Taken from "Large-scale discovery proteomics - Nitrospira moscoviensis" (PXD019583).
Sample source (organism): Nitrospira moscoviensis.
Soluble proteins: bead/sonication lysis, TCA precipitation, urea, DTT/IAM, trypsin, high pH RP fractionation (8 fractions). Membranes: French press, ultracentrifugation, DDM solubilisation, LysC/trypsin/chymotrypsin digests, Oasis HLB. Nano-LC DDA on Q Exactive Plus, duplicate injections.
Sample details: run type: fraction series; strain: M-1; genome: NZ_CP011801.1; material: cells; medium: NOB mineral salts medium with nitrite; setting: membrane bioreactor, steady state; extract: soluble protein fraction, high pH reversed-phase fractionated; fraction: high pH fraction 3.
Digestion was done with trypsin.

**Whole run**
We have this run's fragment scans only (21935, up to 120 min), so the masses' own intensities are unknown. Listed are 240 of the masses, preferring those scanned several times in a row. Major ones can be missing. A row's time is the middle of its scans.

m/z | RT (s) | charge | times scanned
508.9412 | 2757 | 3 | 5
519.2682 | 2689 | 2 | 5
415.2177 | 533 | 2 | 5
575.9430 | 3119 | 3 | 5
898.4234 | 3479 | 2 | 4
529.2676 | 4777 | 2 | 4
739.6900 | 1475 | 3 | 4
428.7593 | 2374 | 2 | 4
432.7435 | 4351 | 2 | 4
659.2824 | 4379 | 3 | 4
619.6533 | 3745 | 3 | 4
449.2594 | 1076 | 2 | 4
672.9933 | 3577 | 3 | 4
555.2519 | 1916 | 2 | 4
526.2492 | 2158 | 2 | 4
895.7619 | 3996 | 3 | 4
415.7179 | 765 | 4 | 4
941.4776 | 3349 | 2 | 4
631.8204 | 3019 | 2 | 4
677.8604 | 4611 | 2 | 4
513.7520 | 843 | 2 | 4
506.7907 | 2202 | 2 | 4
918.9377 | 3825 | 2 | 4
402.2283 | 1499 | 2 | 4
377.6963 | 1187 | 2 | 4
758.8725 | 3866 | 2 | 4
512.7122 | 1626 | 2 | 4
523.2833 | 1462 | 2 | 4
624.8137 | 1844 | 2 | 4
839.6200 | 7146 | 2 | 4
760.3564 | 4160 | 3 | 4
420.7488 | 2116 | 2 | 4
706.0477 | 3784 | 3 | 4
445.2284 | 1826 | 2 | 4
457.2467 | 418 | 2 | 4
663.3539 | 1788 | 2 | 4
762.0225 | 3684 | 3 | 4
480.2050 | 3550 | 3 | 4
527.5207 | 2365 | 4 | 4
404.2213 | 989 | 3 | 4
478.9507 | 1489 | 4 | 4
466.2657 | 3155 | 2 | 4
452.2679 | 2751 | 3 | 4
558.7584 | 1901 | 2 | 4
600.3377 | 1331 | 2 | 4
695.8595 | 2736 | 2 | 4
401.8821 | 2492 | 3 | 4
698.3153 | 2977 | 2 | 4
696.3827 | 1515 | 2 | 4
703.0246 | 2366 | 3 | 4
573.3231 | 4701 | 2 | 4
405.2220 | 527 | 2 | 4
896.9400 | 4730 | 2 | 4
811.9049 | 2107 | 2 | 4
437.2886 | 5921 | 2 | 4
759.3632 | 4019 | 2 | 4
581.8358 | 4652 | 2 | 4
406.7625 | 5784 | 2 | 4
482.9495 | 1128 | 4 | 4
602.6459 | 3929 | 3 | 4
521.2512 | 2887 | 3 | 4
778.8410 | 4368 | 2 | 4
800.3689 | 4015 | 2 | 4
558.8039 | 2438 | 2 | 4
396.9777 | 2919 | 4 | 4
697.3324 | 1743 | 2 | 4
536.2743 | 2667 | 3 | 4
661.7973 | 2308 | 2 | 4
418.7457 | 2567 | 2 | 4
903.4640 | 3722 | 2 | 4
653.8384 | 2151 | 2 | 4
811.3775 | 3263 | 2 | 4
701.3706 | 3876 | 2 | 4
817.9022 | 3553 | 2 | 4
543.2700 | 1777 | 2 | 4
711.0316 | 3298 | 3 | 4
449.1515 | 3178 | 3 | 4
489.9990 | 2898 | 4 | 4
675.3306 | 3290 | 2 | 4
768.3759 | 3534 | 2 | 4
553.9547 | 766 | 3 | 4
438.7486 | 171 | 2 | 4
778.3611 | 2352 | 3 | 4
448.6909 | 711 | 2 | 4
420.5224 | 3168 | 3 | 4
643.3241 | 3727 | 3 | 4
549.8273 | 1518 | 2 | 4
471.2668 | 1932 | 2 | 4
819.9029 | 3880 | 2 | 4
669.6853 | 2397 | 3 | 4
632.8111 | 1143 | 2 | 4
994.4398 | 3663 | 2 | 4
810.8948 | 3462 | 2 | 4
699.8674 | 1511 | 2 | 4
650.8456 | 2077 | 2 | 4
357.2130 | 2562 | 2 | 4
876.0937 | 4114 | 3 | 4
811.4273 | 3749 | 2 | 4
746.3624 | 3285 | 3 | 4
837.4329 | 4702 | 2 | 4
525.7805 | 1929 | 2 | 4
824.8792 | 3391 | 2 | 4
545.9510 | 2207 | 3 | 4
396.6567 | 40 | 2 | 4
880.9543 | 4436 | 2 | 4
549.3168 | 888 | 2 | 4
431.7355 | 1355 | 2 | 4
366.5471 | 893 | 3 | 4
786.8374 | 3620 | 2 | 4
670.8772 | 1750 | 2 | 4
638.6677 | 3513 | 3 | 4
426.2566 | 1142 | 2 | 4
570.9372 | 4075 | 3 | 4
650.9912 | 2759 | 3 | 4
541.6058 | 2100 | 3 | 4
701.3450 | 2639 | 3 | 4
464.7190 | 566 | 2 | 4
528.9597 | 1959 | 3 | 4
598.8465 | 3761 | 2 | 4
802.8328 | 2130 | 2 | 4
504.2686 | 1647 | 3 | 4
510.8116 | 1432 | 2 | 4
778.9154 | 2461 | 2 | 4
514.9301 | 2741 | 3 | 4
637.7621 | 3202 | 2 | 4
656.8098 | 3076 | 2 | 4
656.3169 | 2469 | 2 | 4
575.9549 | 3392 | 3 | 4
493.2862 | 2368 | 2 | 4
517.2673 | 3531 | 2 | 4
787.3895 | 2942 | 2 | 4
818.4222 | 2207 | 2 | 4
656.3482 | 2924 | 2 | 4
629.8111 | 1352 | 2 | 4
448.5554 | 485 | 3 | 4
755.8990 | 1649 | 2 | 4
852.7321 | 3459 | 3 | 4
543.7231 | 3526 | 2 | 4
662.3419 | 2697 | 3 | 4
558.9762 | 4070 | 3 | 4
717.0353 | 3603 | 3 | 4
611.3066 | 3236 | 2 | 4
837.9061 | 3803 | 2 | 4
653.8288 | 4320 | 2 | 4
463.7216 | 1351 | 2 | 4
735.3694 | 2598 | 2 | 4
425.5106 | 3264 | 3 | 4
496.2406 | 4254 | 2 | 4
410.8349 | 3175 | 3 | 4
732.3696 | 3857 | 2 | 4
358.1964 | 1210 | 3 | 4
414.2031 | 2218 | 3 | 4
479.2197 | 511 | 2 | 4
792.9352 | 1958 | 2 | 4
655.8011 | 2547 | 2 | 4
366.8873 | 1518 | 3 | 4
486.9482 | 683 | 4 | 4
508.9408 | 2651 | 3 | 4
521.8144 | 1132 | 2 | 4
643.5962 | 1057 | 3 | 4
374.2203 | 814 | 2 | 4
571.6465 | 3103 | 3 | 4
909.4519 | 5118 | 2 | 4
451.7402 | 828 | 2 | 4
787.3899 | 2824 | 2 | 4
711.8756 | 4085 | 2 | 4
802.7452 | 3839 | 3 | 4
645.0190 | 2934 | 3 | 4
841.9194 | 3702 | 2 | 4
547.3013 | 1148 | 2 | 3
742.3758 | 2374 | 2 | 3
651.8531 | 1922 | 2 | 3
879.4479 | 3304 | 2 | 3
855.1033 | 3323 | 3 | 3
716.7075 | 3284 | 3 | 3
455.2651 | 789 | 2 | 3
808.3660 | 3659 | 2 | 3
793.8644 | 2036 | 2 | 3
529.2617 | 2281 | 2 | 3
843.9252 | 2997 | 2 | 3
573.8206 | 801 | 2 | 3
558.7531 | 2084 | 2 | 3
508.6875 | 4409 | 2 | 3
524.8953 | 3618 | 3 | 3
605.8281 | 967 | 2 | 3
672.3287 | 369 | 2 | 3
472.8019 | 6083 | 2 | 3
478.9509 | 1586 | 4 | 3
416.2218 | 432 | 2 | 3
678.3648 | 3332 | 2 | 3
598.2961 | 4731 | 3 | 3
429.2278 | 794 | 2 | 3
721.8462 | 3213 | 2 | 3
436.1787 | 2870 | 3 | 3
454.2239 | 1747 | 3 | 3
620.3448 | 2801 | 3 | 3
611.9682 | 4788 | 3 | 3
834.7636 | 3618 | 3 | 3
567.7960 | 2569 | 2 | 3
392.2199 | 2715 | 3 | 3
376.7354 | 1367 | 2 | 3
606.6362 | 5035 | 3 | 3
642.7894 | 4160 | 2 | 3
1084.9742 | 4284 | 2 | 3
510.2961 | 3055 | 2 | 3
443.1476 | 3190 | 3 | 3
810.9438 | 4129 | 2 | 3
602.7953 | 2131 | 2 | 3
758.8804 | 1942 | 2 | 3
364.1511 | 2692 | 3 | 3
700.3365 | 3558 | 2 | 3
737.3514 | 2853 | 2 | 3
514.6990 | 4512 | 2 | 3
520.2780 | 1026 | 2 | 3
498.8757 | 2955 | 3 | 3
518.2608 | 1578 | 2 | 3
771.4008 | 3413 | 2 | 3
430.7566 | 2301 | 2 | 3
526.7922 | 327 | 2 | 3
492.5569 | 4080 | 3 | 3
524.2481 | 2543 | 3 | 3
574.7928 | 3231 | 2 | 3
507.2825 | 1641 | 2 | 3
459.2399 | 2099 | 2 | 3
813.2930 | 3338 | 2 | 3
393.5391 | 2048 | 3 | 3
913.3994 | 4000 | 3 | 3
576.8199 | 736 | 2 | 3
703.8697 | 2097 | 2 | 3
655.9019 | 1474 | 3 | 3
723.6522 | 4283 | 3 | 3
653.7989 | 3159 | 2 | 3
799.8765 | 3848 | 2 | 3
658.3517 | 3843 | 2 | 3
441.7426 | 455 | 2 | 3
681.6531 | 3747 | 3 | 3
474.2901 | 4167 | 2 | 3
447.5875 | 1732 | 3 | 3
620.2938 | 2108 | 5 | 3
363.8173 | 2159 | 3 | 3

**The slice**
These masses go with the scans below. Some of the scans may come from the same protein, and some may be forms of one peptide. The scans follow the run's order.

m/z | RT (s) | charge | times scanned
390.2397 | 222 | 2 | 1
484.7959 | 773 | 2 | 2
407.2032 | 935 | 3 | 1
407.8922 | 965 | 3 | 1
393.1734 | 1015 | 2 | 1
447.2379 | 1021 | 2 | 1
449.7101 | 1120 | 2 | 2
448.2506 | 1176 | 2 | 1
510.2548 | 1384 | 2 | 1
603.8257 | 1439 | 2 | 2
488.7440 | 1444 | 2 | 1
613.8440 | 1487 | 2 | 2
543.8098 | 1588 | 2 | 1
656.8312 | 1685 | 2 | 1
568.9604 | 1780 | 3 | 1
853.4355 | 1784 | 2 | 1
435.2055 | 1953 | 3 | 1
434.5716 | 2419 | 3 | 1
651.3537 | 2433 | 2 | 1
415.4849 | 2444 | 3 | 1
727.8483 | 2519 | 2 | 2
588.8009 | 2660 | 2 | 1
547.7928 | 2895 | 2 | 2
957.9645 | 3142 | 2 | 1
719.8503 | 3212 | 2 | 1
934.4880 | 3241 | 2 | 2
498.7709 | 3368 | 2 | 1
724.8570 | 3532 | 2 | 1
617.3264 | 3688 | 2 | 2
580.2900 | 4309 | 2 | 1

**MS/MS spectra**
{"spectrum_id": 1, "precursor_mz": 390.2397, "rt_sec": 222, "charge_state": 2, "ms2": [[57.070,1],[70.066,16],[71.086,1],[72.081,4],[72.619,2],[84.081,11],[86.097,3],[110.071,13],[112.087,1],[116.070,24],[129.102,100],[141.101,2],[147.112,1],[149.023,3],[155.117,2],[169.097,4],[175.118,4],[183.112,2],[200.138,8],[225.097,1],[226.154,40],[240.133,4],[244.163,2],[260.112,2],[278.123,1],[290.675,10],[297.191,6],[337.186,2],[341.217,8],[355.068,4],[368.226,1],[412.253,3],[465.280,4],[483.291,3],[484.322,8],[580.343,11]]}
Peak labels: 70.066 -> imm. P, 84.081 -> imm. K-NH3, 116.070 -> y1, 183.112 -> b2-NH3, 200.138 -> b2, 226.154 -> y2-H2O, 240.133 -> int(PAA), 244.163 -> y2, 290.675 -> y6^2, 297.191 -> b3, 337.186 -> int(PAAP), 341.217 -> y3, 368.226 -> b4, 412.253 -> y4, 465.280 -> int(PAAPK), 483.291 -> y5, 580.343 -> y6
Best match: AKPAAPKP - 0.95
Source protein: Uncharacterized protein (NITMOv2_0736, A0A0K2G984)

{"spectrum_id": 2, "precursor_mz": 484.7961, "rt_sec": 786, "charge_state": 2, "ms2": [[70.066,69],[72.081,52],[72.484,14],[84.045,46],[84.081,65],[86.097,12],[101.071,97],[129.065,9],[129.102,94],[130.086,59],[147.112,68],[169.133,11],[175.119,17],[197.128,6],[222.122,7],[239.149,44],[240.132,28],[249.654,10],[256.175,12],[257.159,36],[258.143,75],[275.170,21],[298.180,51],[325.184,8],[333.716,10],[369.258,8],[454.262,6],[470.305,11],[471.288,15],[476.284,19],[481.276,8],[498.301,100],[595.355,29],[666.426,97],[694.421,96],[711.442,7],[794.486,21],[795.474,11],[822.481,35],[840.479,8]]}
Peak labels: 70.066 -> imm. P, 72.081 -> imm. V, 84.045 -> imm. E-H2O, 84.081 -> imm. K-NH3, 86.097 -> imm. L/I, 101.071 -> imm. Q, 129.102 -> y1-H2O, 130.086 -> y1-NH3, 147.112 -> y1, 169.133 -> int(PV-CO), 197.128 -> int(PV), 239.149 -> b2-NH3, 249.654 -> b4^2, 256.175 -> b2, 257.159 -> y2-H2O, 258.143 -> y2-NH3, 275.170 -> y2, 298.180 -> b5^2, 325.184 -> int(PVQ), 369.258 -> b3, 454.262 -> y4-NH3, 470.305 -> a4, 471.288 -> y4, 476.284 -> precursor-NH3^2, 481.276 -> b4-NH3, 498.301 -> b4, 595.355 -> b5, 666.426 -> a6, 694.421 -> b6, 794.486 -> a7, 822.481 -> b7
Best match: VRLEPVQK - 0.99
Source protein: Peptidase C14 caspase domain-containing protein (NITMOv2_3684, A0A0K2GGK9)

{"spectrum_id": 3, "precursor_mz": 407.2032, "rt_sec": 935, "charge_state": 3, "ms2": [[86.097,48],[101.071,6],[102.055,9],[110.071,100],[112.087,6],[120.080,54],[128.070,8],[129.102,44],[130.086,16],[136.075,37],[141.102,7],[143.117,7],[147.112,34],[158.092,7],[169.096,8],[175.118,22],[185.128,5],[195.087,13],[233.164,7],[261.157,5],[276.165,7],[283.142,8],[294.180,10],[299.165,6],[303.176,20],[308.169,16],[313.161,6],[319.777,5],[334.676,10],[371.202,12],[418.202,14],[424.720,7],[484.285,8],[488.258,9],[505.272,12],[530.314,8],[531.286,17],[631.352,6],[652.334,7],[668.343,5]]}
Peak labels: 86.097 -> imm. L/I, 110.071 -> imm. H, 112.087 -> imm. R-NH3, 158.092 -> y1-NH3, 175.118 -> y1, 195.087 -> b2, 303.176 -> y3, 308.169 -> b3, 334.676 -> y6^2, 418.202 -> y4, 488.258 -> b5-CH4SO, 531.286 -> y5, 668.343 -> y6
Best match: HGIPM[+15.9949]HLDGAR - 0.99
Source protein: L-allo-threonine aldolase (ltaA, A0A0K2GAZ3)

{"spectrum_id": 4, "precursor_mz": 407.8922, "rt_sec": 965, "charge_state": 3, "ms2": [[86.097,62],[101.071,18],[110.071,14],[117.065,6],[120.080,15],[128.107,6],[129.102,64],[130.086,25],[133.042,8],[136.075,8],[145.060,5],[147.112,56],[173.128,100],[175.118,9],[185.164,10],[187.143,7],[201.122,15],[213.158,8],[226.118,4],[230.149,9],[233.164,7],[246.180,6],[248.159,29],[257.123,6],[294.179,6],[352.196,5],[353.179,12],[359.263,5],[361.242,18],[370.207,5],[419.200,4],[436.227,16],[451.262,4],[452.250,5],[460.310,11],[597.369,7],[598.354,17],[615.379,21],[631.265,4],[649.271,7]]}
Peak labels: 86.097 -> imm. L/I, 117.065 -> a2, 129.102 -> y1-H2O, 130.086 -> y1-NH3, 145.060 -> b2, 147.112 -> y1, 230.149 -> y2-H2O, 248.159 -> y2, 361.242 -> y3, 460.310 -> y4, 631.265 -> b7-H2O, 649.271 -> b7
Best match: SGDKSSSLVLTK - 0.99
Source protein: Peptidase C14 caspase domain-containing protein (NITMOv2_3684, A0A0K2GGK9)

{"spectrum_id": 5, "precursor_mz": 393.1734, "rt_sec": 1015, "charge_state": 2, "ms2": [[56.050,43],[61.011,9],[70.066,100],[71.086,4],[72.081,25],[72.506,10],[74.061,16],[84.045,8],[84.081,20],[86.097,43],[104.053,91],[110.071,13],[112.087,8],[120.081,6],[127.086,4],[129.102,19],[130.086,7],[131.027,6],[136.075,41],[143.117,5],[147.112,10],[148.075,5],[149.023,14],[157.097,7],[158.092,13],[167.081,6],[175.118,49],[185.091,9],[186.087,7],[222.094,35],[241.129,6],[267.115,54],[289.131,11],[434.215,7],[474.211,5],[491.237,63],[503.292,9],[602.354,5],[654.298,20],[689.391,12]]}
Peak labels: 104.053 -> imm. M, 112.087 -> imm. R-NH3, 136.075 -> imm. Y, 158.092 -> y1-NH3, 175.118 -> y1, 186.087 -> int(GGA), 267.115 -> a2, 289.131 -> y2-NH3, 434.215 -> y4, 474.211 -> y5-NH3, 491.237 -> y5, 654.298 -> y6
Best match: MYGGAMR - 0.98
Source protein: L-allo-threonine aldolase (ltaA, A0A0K2GAZ3)

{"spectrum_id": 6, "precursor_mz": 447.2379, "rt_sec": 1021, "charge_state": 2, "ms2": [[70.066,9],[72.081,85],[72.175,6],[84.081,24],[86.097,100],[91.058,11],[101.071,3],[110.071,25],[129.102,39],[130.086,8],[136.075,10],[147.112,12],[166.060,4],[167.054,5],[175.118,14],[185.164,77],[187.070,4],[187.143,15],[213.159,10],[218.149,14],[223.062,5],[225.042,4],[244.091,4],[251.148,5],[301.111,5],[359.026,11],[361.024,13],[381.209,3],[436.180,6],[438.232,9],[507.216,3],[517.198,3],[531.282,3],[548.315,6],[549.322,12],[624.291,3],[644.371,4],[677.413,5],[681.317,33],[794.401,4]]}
Peak labels: 72.081 -> imm. V, 84.081 -> imm. K-NH3, 86.097 -> imm. L/I, 129.102 -> y1-H2O, 130.086 -> y1-NH3, 136.075 -> imm. Y, 147.112 -> y1, 185.164 -> a2, 187.070 -> int(GE), 213.159 -> b2, 218.149 -> y2, 244.091 -> int(GGE), 301.111 -> int(GGEG), 381.209 -> y3, 438.232 -> y4, 624.291 -> y6, 681.317 -> y7, 794.401 -> y8
Best match: VIGGEGYAK - 0.99
Source protein: Peptidase C14 caspase domain-containing protein (NITMOv2_3684, A0A0K2GGK9)

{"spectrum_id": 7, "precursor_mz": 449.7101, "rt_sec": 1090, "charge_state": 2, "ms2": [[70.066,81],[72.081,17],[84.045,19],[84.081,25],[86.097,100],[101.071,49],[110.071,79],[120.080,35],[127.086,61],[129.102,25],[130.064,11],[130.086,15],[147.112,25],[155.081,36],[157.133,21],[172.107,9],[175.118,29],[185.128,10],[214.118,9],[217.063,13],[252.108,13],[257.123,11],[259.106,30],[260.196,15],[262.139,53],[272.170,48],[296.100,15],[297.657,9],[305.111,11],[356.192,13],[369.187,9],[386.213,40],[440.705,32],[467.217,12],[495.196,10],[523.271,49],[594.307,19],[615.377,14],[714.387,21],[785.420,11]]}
Peak labels: 84.045 -> imm. E-H2O, 84.081 -> imm. K-NH3, 110.071 -> imm. H, 129.102 -> y1-H2O, 130.086 -> y1-NH3, 147.112 -> y1, 252.108 -> b3, 440.705 -> precursor-H2O^2, 495.196 -> b6
Best match: HGGGEGWAK - 0.45
Source protein: Probable inorganic carbon transporter subunit DabA (dabA, A0A0K2GGC7), if the peptide is right

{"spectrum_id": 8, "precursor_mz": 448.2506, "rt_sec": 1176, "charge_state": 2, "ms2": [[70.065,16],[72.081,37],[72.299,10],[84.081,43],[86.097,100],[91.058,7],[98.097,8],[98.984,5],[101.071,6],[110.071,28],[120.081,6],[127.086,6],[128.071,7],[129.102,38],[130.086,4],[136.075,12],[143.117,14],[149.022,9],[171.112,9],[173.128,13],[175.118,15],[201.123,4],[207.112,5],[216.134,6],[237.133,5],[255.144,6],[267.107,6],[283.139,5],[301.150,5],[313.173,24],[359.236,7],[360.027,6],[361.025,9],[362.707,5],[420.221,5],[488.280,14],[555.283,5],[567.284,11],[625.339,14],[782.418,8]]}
Peak labels: none made
Best match: unknown

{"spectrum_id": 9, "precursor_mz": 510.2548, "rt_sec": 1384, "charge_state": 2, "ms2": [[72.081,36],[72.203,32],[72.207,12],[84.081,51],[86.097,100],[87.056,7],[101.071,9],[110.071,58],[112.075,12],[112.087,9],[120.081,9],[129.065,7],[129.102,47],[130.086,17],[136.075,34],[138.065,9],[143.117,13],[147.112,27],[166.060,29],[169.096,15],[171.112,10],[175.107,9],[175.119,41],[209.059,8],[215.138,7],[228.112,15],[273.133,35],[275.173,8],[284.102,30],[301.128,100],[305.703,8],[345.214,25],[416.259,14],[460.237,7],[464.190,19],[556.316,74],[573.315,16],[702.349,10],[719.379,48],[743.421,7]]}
Peak labels: 86.097 -> imm. L/I, 87.056 -> imm. N, 110.071 -> imm. H, 112.087 -> imm. R-NH3, 136.075 -> imm. Y, 175.119 -> y1, 273.133 -> a2, 301.128 -> b2, 464.190 -> b3, 556.316 -> y5, 702.349 -> y6-NH3, 719.379 -> y6
Best match: YHYPGNIR - 0.90
Source protein: Acetoacetate metabolism regulatory protein AtoC (atoC, A0A0K2GF92)

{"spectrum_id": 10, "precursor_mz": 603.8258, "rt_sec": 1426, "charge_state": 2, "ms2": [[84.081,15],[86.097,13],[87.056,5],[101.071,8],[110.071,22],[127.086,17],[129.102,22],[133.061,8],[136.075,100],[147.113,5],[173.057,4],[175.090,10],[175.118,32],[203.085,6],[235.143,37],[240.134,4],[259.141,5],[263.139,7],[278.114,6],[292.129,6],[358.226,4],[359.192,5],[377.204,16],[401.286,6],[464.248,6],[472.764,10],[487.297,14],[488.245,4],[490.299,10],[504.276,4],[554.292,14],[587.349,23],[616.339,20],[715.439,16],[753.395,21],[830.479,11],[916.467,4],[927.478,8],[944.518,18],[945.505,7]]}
Peak labels: 84.081 -> imm. K-NH3, 86.097 -> imm. L/I, 87.056 -> imm. N, 136.075 -> imm. Y, 175.118 -> y1, 235.143 -> a2, 263.139 -> b2, 278.114 -> int(YN), 358.226 -> y6^2, 401.286 -> y3, 464.248 -> y8-NH3^2, 472.764 -> y8^2, 554.292 -> y9^2, 587.349 -> y5, 715.439 -> y6, 830.479 -> y7, 927.478 -> y8-NH3, 944.518 -> y8
Best match: VYNDKGELLR - 0.99
Source protein: Peptidase C14 caspase domain-containing protein (NITMOv2_3684, A0A0K2GGK9)

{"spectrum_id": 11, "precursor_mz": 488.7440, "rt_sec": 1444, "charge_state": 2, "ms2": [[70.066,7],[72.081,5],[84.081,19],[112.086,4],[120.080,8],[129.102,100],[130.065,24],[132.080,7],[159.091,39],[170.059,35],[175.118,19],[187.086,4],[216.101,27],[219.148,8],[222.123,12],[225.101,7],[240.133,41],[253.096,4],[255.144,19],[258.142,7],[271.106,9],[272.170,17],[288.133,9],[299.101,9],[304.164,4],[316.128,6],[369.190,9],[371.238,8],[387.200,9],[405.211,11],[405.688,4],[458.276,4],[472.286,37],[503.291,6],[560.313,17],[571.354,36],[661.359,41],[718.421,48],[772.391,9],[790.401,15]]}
Peak labels: 72.081 -> imm. V, 112.086 -> imm. R-NH3, 159.091 -> imm. W, 175.118 -> y1, 288.133 -> a2, 316.128 -> b2, 503.291 -> y5, 560.313 -> y6, 661.359 -> y7, 772.391 -> y8-H2O, 790.401 -> y8
Best match: WETGGATVR - 0.99
Source protein: Peptidase C14 caspase domain-containing protein (NITMOv2_3684, A0A0K2GGK9)
Probably mixed in: EKFVTVPR (2+), giving 258.142 -> b2, 272.170 -> y2, 371.238 -> y3, 405.211 -> b3, 472.286 -> y4, 571.354 -> y5, 718.421 -> y6

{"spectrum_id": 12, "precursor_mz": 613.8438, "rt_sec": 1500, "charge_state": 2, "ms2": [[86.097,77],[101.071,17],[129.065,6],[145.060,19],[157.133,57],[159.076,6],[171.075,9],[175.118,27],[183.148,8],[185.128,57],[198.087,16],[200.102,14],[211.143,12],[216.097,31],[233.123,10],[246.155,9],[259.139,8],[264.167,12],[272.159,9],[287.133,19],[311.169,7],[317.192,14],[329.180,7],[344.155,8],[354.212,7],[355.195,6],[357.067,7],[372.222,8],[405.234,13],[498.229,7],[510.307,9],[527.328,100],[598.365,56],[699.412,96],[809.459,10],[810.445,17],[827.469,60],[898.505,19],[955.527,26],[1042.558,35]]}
Peak labels: 86.097 -> imm. L/I, 101.071 -> imm. Q, 129.065 -> int(GA), 145.060 -> int(SG), 157.133 -> a2, 159.076 -> int(AS), 175.118 -> y1, 183.148 -> int(PI-CO), 185.128 -> b2, 198.087 -> int(ASG-H2O), 200.102 -> int(AQ), 211.143 -> int(PI), 216.097 -> int(ASG), 246.155 -> y2, 272.159 -> b3, 287.133 -> int(ASGA), 311.169 -> b4-H2O, 317.192 -> y3, 329.180 -> b4, 344.155 -> int(SGAQ), 405.234 -> y8-H2O^2, 527.328 -> y5, 598.365 -> y6, 699.412 -> y7, 809.459 -> y8-H2O, 810.445 -> y8-NH3, 827.469 -> y8, 898.505 -> y9, 955.527 -> y10, 1042.558 -> y11
Best match: LASGAQTAPIAAR - 0.99
Source protein: Peptidase C14 caspase domain-containing protein (NITMOv2_3684, A0A0K2GGK9)

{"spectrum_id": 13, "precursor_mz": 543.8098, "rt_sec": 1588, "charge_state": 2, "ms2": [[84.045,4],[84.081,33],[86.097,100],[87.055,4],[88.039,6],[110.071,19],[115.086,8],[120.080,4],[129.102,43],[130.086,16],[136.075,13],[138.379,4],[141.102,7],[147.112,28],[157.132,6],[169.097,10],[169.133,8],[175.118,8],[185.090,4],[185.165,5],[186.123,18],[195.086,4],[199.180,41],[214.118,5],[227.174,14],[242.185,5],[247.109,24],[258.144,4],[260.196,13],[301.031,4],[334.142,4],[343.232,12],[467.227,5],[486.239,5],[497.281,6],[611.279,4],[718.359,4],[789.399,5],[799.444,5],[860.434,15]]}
Peak labels: 84.045 -> imm. Q-NH3, 84.081 -> imm. K-NH3, 86.097 -> imm. L/I, 87.055 -> imm. N, 88.039 -> imm. D, 129.102 -> y1-H2O, 130.086 -> y1-NH3, 147.112 -> y1, 199.180 -> a2, 227.174 -> b2, 242.185 -> y2-H2O, 260.196 -> y2, 718.359 -> y6, 789.399 -> y7, 860.434 -> y8
Best match: LIAATNQDLK - 0.99
Source protein: Acetoacetate metabolism regulatory protein AtoC (atoC, A0A0K2GF92)

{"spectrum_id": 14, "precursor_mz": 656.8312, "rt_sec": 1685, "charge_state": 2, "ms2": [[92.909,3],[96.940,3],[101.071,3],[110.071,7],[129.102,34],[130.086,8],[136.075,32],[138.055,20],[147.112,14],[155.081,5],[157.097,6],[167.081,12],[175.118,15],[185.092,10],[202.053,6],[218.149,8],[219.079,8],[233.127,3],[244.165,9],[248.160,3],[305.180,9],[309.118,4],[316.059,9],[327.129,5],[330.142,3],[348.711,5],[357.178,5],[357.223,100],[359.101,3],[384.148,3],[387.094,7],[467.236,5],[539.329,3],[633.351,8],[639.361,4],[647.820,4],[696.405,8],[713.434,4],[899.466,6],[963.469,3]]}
Peak labels: 101.071 -> imm. Q, 175.118 -> y1, 309.118 -> b3-H2O, 327.129 -> b3, 348.711 -> y6-NH3^2, 357.223 -> y6^2, 384.148 -> b4, 539.329 -> int(PTALR), 647.820 -> precursor-H2O^2, 696.405 -> y6-NH3, 713.434 -> y6
Best match: [-17.0265]-QSQGTDPTALRR - 0.90
Source protein: Putative Permease, YjgP/YjgQ family (NITMOv2_1859, A0A0K2GBN2)

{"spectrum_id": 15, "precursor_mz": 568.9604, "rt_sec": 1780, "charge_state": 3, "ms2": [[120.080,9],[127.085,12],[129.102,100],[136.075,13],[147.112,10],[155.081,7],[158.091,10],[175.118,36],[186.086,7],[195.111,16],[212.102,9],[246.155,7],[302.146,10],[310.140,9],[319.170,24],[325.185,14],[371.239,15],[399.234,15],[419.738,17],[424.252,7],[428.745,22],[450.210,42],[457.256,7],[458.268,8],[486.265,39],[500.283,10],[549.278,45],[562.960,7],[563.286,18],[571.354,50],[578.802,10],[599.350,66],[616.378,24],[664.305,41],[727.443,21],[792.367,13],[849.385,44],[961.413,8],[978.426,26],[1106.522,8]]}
Peak labels: 127.085 -> b2-NH3^2, 158.091 -> y1-NH3, 175.118 -> y1, 186.086 -> int(GQ), 302.146 -> y3-NH3, 319.170 -> y3, 371.239 -> a3, 399.234 -> b3, 419.738 -> b7-H2O^2, 428.745 -> b7^2, 450.210 -> y4, 457.256 -> b8^2, 458.268 -> a4, 486.265 -> b4, 549.278 -> y5, 562.960 -> precursor-H2O^3, 563.286 -> precursor-NH3^3, 571.354 -> a5, 578.802 -> b10^2, 599.350 -> b5, 664.305 -> y6, 727.443 -> b6, 792.367 -> y7, 849.385 -> y8, 978.426 -> y9, 1106.522 -> y10
Best match: RIESIKEGQDVMGSR - 0.99
Source protein: Protein RecA (recA, A0A0K2GE94)

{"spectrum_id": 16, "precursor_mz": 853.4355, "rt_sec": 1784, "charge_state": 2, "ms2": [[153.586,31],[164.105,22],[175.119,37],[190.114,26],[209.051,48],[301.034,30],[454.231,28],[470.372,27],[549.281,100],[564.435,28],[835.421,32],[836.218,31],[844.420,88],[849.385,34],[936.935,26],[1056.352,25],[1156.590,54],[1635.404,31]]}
Peak labels: 175.119 -> y1, 549.281 -> y5, 844.420 -> precursor-NH3^2, 849.385 -> y8, 1156.590 -> b10
Best match: RIESIKEGQDVMGSR selected as M+1 - 0.60
Source protein: Protein RecA (recA, A0A0K2GE94), if the peptide is right

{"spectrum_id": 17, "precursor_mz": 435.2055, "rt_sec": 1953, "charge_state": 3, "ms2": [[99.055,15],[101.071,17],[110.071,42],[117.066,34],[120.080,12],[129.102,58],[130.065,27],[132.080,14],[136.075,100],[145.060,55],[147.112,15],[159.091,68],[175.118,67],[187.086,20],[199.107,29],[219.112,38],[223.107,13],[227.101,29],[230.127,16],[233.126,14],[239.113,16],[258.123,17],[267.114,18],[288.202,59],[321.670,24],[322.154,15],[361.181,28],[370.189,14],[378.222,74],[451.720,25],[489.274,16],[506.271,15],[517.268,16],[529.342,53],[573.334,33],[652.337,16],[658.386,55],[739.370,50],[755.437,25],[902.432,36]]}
Peak labels: 117.066 -> a2, 136.075 -> imm. Y, 145.060 -> b2, 159.091 -> imm. W, 175.118 -> y1, 361.181 -> y3, 370.189 -> y6^2, 451.720 -> y7^2, 489.274 -> y4, 652.337 -> y5, 739.370 -> y6, 902.432 -> y7
Best match: SGAWYSYKGER - 0.99
Source protein: Protein RecA (recA, A0A0K2GE94)

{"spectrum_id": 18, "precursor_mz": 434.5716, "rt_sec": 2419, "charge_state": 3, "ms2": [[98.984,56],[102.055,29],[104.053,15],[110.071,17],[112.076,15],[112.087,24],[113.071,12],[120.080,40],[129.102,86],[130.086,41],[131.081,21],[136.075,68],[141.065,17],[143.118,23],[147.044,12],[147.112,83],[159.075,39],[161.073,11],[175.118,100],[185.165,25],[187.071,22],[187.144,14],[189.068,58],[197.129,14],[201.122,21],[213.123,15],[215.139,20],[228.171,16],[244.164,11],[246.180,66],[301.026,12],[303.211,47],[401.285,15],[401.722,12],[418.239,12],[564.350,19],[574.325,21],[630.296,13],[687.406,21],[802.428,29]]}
Peak labels: 102.055 -> imm. E, 112.087 -> imm. R-NH3, 131.081 -> a2, 141.065 -> b2-H2O, 159.075 -> b2, 175.118 -> y1, 303.211 -> y2, 401.722 -> y7^2, 418.239 -> y3, 574.325 -> y5, 687.406 -> y6, 802.428 -> y7
Best match: TGELVDLGVDKR - 0.99
Source protein: Protein RecA (recA, A0A0K2GE94)

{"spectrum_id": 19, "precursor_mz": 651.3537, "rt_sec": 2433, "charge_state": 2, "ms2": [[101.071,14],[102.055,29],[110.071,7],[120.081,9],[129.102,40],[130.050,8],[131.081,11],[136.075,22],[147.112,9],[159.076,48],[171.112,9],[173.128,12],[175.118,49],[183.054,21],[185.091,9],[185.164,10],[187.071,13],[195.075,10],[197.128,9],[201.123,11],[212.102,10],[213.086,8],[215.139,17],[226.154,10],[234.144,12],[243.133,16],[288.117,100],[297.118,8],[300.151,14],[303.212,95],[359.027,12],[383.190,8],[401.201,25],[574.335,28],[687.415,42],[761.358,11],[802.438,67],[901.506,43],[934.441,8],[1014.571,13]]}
The same neutral mass as scan 18, in a different charge state and at about the same time. Recurring here: that scan's b2, y1, y2, y6 and y7.
Peak labels: 102.055 -> imm. E, 131.081 -> a2, 159.076 -> b2, 171.112 -> int(LG), 175.118 -> y1, 187.071 -> int(GE), 215.139 -> int(EL-CO), 243.133 -> int(EL), 288.117 -> b3, 300.151 -> int(GEL), 303.212 -> y2, 383.190 -> b4-H2O, 401.201 -> b4, 687.415 -> y6, 802.438 -> y7, 901.506 -> y8
Best match: TGELVDLGVDKR - 0.99
Source protein: Protein RecA (recA, A0A0K2GE94)

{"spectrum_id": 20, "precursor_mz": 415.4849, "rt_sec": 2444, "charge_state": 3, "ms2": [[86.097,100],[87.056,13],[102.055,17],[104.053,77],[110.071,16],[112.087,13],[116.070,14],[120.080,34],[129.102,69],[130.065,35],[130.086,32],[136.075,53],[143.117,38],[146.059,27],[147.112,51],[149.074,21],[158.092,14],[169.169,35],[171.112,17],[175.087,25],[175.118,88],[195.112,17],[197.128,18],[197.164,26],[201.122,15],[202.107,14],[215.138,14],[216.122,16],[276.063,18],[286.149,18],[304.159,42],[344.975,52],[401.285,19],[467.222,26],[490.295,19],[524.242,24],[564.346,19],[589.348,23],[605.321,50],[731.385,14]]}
Peak labels: none made
Best match: unidentified

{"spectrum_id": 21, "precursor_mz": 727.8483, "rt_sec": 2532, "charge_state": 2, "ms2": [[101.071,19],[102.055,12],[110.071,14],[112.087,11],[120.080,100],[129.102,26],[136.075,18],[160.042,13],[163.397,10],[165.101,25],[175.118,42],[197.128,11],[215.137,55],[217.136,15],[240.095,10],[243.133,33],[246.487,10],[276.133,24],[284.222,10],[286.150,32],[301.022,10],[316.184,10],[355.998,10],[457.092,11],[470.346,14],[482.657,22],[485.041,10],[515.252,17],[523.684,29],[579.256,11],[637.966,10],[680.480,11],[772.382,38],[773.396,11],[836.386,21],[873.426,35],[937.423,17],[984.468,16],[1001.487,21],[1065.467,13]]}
Peak labels: 101.071 -> imm. Q, 102.055 -> a1, 112.087 -> imm. R-NH3, 120.080 -> imm. F, 175.118 -> y1, 215.137 -> a2, 243.133 -> b2, 515.252 -> y4-CH4SO, 579.256 -> y4, 836.386 -> y7, 937.423 -> y8
Best match: ELFQTGTVQEM[+15.9949]R - 0.90
Source protein: Uncharacterized protein (NITMOv2_2529, A0A0K2GEC7)

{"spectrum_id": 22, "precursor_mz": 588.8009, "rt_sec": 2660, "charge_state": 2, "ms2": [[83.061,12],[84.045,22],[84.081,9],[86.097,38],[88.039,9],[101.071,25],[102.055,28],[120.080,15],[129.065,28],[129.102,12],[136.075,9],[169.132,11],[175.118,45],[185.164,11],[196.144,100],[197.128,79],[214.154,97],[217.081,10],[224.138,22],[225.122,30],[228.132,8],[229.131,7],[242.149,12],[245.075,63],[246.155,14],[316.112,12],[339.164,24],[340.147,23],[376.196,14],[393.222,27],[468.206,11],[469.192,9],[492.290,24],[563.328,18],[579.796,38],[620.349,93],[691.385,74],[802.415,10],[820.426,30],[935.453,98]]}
Peak labels: 84.045 -> imm. E-H2O, 86.097 -> imm. L/I, 88.039 -> imm. D, 101.071 -> a1, 102.055 -> imm. E, 120.080 -> imm. F, 129.065 -> int(AG), 175.118 -> y1, 214.154 -> a2, 217.081 -> int(DE-CO), 224.138 -> b2-H2O, 225.122 -> b2-NH3, 228.132 -> int(GAV), 229.131 -> y2-NH3, 242.149 -> b2, 245.075 -> int(DE), 246.155 -> y2, 316.112 -> int(DEA), 339.164 -> b3-H2O, 340.147 -> b3-NH3, 376.196 -> y3-NH3, 393.222 -> y3, 468.206 -> b4-H2O, 469.192 -> b4-NH3, 492.290 -> y4, 563.328 -> y5, 579.796 -> precursor-H2O^2, 620.349 -> y6, 691.385 -> y7, 802.415 -> y8-H2O, 820.426 -> y8, 935.453 -> y9
Best match: QIDEAGAVFAR - 0.99
Source protein: L-allo-threonine aldolase (ltaA, A0A0K2GAZ3)

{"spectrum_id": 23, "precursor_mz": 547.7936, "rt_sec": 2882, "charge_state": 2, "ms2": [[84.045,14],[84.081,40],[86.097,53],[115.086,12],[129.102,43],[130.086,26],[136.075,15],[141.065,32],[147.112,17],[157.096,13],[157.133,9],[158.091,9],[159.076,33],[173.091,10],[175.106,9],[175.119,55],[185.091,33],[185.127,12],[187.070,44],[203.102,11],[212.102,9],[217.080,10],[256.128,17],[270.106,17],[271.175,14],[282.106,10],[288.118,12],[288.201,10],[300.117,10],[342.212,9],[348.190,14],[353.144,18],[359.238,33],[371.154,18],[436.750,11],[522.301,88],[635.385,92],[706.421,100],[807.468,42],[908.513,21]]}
Peak labels: 86.097 -> imm. L/I, 136.075 -> imm. Y, 157.133 -> int(AL-CO), 158.091 -> y1-NH3, 159.076 -> a2, 173.091 -> int(TA), 175.106 -> int(TT-CO), 175.119 -> y1, 185.091 -> int(TT-H2O), 185.127 -> int(AL), 187.070 -> b2, 203.102 -> int(TT), 217.080 -> int(DT), 270.106 -> b3-H2O, 271.175 -> y2-NH3, 288.118 -> b3, 288.201 -> y2, 342.212 -> y3-NH3, 348.190 -> int(ALY), 359.238 -> y3, 371.154 -> b4-H2O, 522.301 -> y4, 635.385 -> y5, 706.421 -> y6, 807.468 -> y7, 908.513 -> y8
Best match: ADTTALYALR - 0.99
Source protein: Uncharacterized protein (NITMOv2_2529, A0A0K2GEC7)

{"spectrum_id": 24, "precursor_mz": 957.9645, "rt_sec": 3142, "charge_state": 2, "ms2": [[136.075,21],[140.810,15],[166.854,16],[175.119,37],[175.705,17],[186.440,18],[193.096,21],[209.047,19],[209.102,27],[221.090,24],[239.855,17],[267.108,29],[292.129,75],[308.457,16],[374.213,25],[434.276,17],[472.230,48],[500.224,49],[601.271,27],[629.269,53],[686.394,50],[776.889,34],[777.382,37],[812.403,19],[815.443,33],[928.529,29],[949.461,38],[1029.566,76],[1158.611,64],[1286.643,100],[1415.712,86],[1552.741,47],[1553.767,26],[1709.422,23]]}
Peak labels: 136.075 -> imm. Y, 175.119 -> y1, 193.096 -> a2, 209.102 -> int(AH), 221.090 -> b2, 267.108 -> int(HE), 292.129 -> b3, 374.213 -> y3, 472.230 -> a5, 500.224 -> b5, 601.271 -> a6, 629.269 -> b6, 686.394 -> y6, 776.889 -> y13^2, 812.403 -> y14^2, 815.443 -> y7, 928.529 -> y8, 949.461 -> precursor-NH3^2, 1029.566 -> y9, 1158.611 -> y10, 1415.712 -> y12
Best match: GYAAHEQETLENVVQAR - 0.99
Source protein: LemA family protein (NITMOv2_4640, A0A0K2GJ93)

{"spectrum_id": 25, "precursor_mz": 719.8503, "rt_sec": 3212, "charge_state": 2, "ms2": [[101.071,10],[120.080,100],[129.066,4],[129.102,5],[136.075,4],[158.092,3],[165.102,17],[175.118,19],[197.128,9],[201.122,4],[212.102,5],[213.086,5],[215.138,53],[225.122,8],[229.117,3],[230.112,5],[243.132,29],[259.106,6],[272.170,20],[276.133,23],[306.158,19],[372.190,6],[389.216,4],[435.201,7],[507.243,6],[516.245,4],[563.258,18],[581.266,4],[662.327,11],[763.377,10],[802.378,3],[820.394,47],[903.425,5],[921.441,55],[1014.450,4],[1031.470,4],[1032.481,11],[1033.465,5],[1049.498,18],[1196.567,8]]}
Against scan 21, the neutral mass is about 16.00 Da lighter. Recurring here: that scan's b2 and y1. Moved by the same mass: that scan's y4 to 563.258, y7 to 820.394, y8 to 921.441.
Peak labels: 101.071 -> imm. Q, 120.080 -> imm. F, 158.092 -> y1-NH3, 175.118 -> y1, 201.122 -> int(TV), 212.102 -> int(QT-H2O), 215.138 -> a2, 225.122 -> b2-H2O, 230.112 -> int(QT), 243.132 -> b2, 276.133 -> int(FQ), 306.158 -> y2, 372.190 -> b3-H2O, 389.216 -> int(LFQ), 435.201 -> y3, 516.245 -> y9-H2O^2, 563.258 -> y4, 662.327 -> y5, 763.377 -> y6, 802.378 -> y7-H2O, 820.394 -> y7, 903.425 -> y8-H2O, 921.441 -> y8, 1032.481 -> y9-NH3, 1049.498 -> y9, 1196.567 -> y10
Best match: ELFQTGTVQEMR - 0.99
Source protein: Uncharacterized protein (NITMOv2_2529, A0A0K2GEC7)

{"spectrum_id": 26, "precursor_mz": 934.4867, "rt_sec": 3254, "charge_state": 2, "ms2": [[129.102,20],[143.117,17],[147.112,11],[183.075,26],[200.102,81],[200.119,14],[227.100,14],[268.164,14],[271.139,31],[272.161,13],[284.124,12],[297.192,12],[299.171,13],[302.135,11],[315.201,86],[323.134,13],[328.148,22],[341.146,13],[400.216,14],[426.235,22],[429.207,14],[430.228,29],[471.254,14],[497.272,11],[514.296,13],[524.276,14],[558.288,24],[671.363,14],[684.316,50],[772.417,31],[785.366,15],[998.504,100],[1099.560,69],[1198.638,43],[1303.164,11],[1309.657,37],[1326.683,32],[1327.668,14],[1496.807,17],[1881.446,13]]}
Peak labels: 129.102 -> y1-H2O, 147.112 -> y1, 183.075 -> b2-NH3, 200.102 -> b2, 227.100 -> int(PE), 271.139 -> b3, 272.161 -> int(TGI), 284.124 -> int(DPA), 297.192 -> y3-H2O, 299.171 -> int(GIQ), 315.201 -> y3, 328.148 -> int(TPE), 341.146 -> int(QDP), 400.216 -> int(TGIQ), 426.235 -> int(QVTP), 429.207 -> b5, 430.228 -> y4, 524.276 -> b6-H2O, 558.288 -> y5, 671.363 -> y6, 684.316 -> int(PETLQD), 772.417 -> y7, 998.504 -> y9, 1099.560 -> y10, 1198.638 -> y11, 1309.657 -> y12-NH3, 1326.683 -> y12, 1496.807 -> y14
Best match: AQATGIQVTPETLQDPAK - 0.99
Source protein: LemA family protein (NITMOv2_4640, A0A0K2GJ93)

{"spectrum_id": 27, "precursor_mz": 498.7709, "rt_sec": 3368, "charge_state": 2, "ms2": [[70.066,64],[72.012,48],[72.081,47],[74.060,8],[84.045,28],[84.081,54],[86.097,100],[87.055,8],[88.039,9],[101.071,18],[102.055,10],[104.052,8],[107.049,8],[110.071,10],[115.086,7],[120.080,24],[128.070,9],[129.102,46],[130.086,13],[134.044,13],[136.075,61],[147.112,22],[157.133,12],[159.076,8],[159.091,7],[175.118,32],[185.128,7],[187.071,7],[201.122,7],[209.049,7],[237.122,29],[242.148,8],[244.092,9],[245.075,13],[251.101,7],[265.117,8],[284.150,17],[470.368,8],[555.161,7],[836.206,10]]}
Peak labels: none made
Best match: unassigned

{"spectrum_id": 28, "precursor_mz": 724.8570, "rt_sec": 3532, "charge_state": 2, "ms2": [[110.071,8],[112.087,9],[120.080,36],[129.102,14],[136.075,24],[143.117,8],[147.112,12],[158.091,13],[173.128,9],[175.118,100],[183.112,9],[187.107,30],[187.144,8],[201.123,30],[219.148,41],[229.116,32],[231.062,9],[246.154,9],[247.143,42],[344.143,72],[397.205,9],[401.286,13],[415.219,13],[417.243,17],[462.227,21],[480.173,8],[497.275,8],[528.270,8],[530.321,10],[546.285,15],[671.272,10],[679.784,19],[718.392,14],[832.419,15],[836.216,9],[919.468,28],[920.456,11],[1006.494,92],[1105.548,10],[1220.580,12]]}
Peak labels: 112.087 -> imm. R-NH3, 158.091 -> y1-NH3, 175.118 -> y1, 187.107 -> int(VS), 201.123 -> a2, 229.116 -> b2, 231.062 -> int(DD), 344.143 -> b3, 401.286 -> y3, 530.321 -> y4, 718.392 -> y6, 832.419 -> y7, 919.468 -> y8, 1006.494 -> y9, 1105.548 -> y10, 1220.580 -> y11
Best match: LDDVSSNGMELIR - 0.90
Source protein: Probable transaldolase (tal, A0A0K2G788)

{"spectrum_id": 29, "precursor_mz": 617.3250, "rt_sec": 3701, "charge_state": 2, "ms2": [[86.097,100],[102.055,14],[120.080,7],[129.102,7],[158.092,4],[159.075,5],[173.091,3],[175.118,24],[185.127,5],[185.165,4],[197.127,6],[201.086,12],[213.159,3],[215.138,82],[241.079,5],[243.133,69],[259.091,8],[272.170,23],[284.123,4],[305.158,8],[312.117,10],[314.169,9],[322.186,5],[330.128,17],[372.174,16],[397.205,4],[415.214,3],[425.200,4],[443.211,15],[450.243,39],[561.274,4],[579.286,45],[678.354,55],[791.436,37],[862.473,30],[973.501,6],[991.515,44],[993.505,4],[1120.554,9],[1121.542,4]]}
Peak labels: 86.097 -> imm. L/I, 102.055 -> imm. E, 120.080 -> imm. F, 158.092 -> y1-NH3, 173.091 -> int(EA-CO), 175.118 -> y1, 185.127 -> int(AL), 185.165 -> int(LV-CO), 201.086 -> int(EA), 213.159 -> int(LV), 215.138 -> a2, 241.079 -> int(EE-H2O), 243.133 -> b2, 259.091 -> int(EE), 305.158 -> y2-NH3, 312.117 -> int(EEA-H2O), 314.169 -> int(EAL), 322.186 -> y2, 330.128 -> int(EEA), 372.174 -> b3, 415.214 -> a4, 425.200 -> b4-H2O, 443.211 -> b4, 450.243 -> y4, 561.274 -> y5-H2O, 579.286 -> y5, 678.354 -> y6, 791.436 -> y7, 862.473 -> y8, 973.501 -> y9-H2O, 991.515 -> y9, 1120.554 -> y10
Best match: LEEALVEGAFR - 0.99
Source protein: Peptidase C14 caspase domain-containing protein (NITMOv2_3684, A0A0K2GGK9)

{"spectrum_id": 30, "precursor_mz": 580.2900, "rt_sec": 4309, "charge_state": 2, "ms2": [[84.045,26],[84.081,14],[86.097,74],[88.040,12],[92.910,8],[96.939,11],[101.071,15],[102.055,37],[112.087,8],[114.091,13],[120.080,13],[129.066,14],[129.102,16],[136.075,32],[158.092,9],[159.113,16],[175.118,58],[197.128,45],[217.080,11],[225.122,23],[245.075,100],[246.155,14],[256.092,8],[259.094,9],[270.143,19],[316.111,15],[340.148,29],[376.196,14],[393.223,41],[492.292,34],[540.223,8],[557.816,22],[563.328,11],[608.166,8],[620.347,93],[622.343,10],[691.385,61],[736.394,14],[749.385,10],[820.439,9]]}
Compared with scan 22, the neutral mass is about 17.02 Da lighter. Recurring here: scan 22's y1, y2, y3, y4, y5, y6 and y7. Shifted by that mass: that scan's b2 to 225.122.
Peak labels: 84.045 -> a1, 86.097 -> imm. L/I, 88.040 -> imm. D, 101.071 -> imm. Q, 102.055 -> imm. E, 112.087 -> imm. R-NH3, 120.080 -> imm. F, 129.066 -> int(AG), 158.092 -> y1-NH3, 175.118 -> y1, 197.128 -> a2, 217.080 -> int(DE-CO), 225.122 -> b2, 245.075 -> int(DE), 246.155 -> y2, 316.111 -> int(DEA), 340.148 -> b3, 376.196 -> y3-NH3, 393.223 -> y3, 492.292 -> y4, 540.223 -> b5, 563.328 -> y5, 620.347 -> y6, 691.385 -> y7
Best match: [-17.0265]-QIDEAGAVFAR - 0.99
Source protein: L-allo-threonine aldolase (ltaA, A0A0K2GAZ3)

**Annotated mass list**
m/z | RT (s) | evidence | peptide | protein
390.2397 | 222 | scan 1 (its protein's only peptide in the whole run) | AKPAAPKP | Uncharacterized protein (A0A0K2G984) (rests on one peptide)
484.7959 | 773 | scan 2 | VRLEPVQK | Peptidase C14 caspase domain-containing protein (A0A0K2GGK9)
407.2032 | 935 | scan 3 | HGIPM[+15.9949]HLDGAR | ltaA
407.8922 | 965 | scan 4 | SGDKSSSLVLTK | Peptidase C14 caspase domain-containing protein (A0A0K2GGK9)
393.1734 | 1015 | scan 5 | MYGGAMR | ltaA
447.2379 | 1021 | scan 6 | VIGGEGYAK | Peptidase C14 caspase domain-containing protein (A0A0K2GGK9)
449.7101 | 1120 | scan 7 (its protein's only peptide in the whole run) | HGGGEGWAK (only a guess) | dabA, if the peptide is right (rests on one peptide)
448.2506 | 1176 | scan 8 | not assigned | -
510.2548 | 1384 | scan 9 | YHYPGNIR | atoC
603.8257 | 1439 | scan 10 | VYNDKGELLR | Peptidase C14 caspase domain-containing protein (A0A0K2GGK9)
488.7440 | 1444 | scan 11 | WETGGATVR | Peptidase C14 caspase domain-containing protein (A0A0K2GGK9)
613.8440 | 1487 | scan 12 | LASGAQTAPIAAR | Peptidase C14 caspase domain-containing protein (A0A0K2GGK9)
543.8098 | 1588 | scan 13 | LIAATNQDLK | atoC
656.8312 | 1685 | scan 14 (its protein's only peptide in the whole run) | [-17.0265]-QSQGTDPTALRR | Putative Permease, YjgP/YjgQ family (A0A0K2GBN2) (rests on one peptide)
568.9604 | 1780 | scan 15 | RIESIKEGQDVMGSR | recA
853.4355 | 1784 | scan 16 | RIESIKEGQDVMGSR selected as M+1 (uncertain) | recA, if the peptide is right
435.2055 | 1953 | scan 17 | SGAWYSYKGER | recA
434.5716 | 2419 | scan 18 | TGELVDLGVDKR | recA
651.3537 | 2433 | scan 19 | TGELVDLGVDKR | recA
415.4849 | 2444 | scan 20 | not assigned | -
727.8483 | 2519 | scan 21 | ELFQTGTVQEM[+15.9949]R | Uncharacterized protein (A0A0K2GEC7)
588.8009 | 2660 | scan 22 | QIDEAGAVFAR | ltaA
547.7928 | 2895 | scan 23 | ADTTALYALR | Uncharacterized protein (A0A0K2GEC7)
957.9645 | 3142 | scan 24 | GYAAHEQETLENVVQAR | LemA family protein (A0A0K2GJ93)
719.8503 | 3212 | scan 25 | ELFQTGTVQEMR | Uncharacterized protein (A0A0K2GEC7)
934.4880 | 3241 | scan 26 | AQATGIQVTPETLQDPAK | LemA family protein (A0A0K2GJ93)
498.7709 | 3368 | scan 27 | not assigned | -
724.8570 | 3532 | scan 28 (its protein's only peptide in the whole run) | LDDVSSNGMELIR | tal (rests on one peptide)
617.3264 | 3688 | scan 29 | LEEALVEGAFR | Peptidase C14 caspase domain-containing protein (A0A0K2GGK9)
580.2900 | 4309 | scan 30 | [-17.0265]-QIDEAGAVFAR | ltaA

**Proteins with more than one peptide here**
- Scans 2, 4, 6, 10, 11, 12 and 29: 7 peptides of Peptidase C14 caspase domain-containing protein (NITMOv2_3684, A0A0K2GGK9). These scans cover residues 81-91, 144-153, 165-172, 199-211, 525-542 and 609-620 of its 630 residues.
- Scans 3, 5, 22 and 30: 3 peptides of L-allo-threonine aldolase (ltaA, A0A0K2GAZ3). These scans cover residues 161-171, 226-232 and 329-339 of its 343 residues.
- Scans 9 and 13: 2 peptides of Acetoacetate metabolism regulatory protein AtoC (atoC, A0A0K2GF92). These scans cover residues 280-289 and 355-362 of its 463 residues.
- Scans 15, 17, 18 and 19: 3 peptides of Protein RecA (recA, A0A0K2GE94). These scans cover residues 229-243, 273-284 and 289-299 of its 357 residues. Scan 16 may belong here too.
- Scans 21, 23 and 25: 2 peptides of Uncharacterized protein (NITMOv2_2529, A0A0K2GEC7). These scans cover residues 2-11 and 44-55 of its 72 residues.
- Scans 24 and 26: 2 peptides of LemA family protein (NITMOv2_4640, A0A0K2GJ93). These scans cover residues 62-96 of its 199 residues.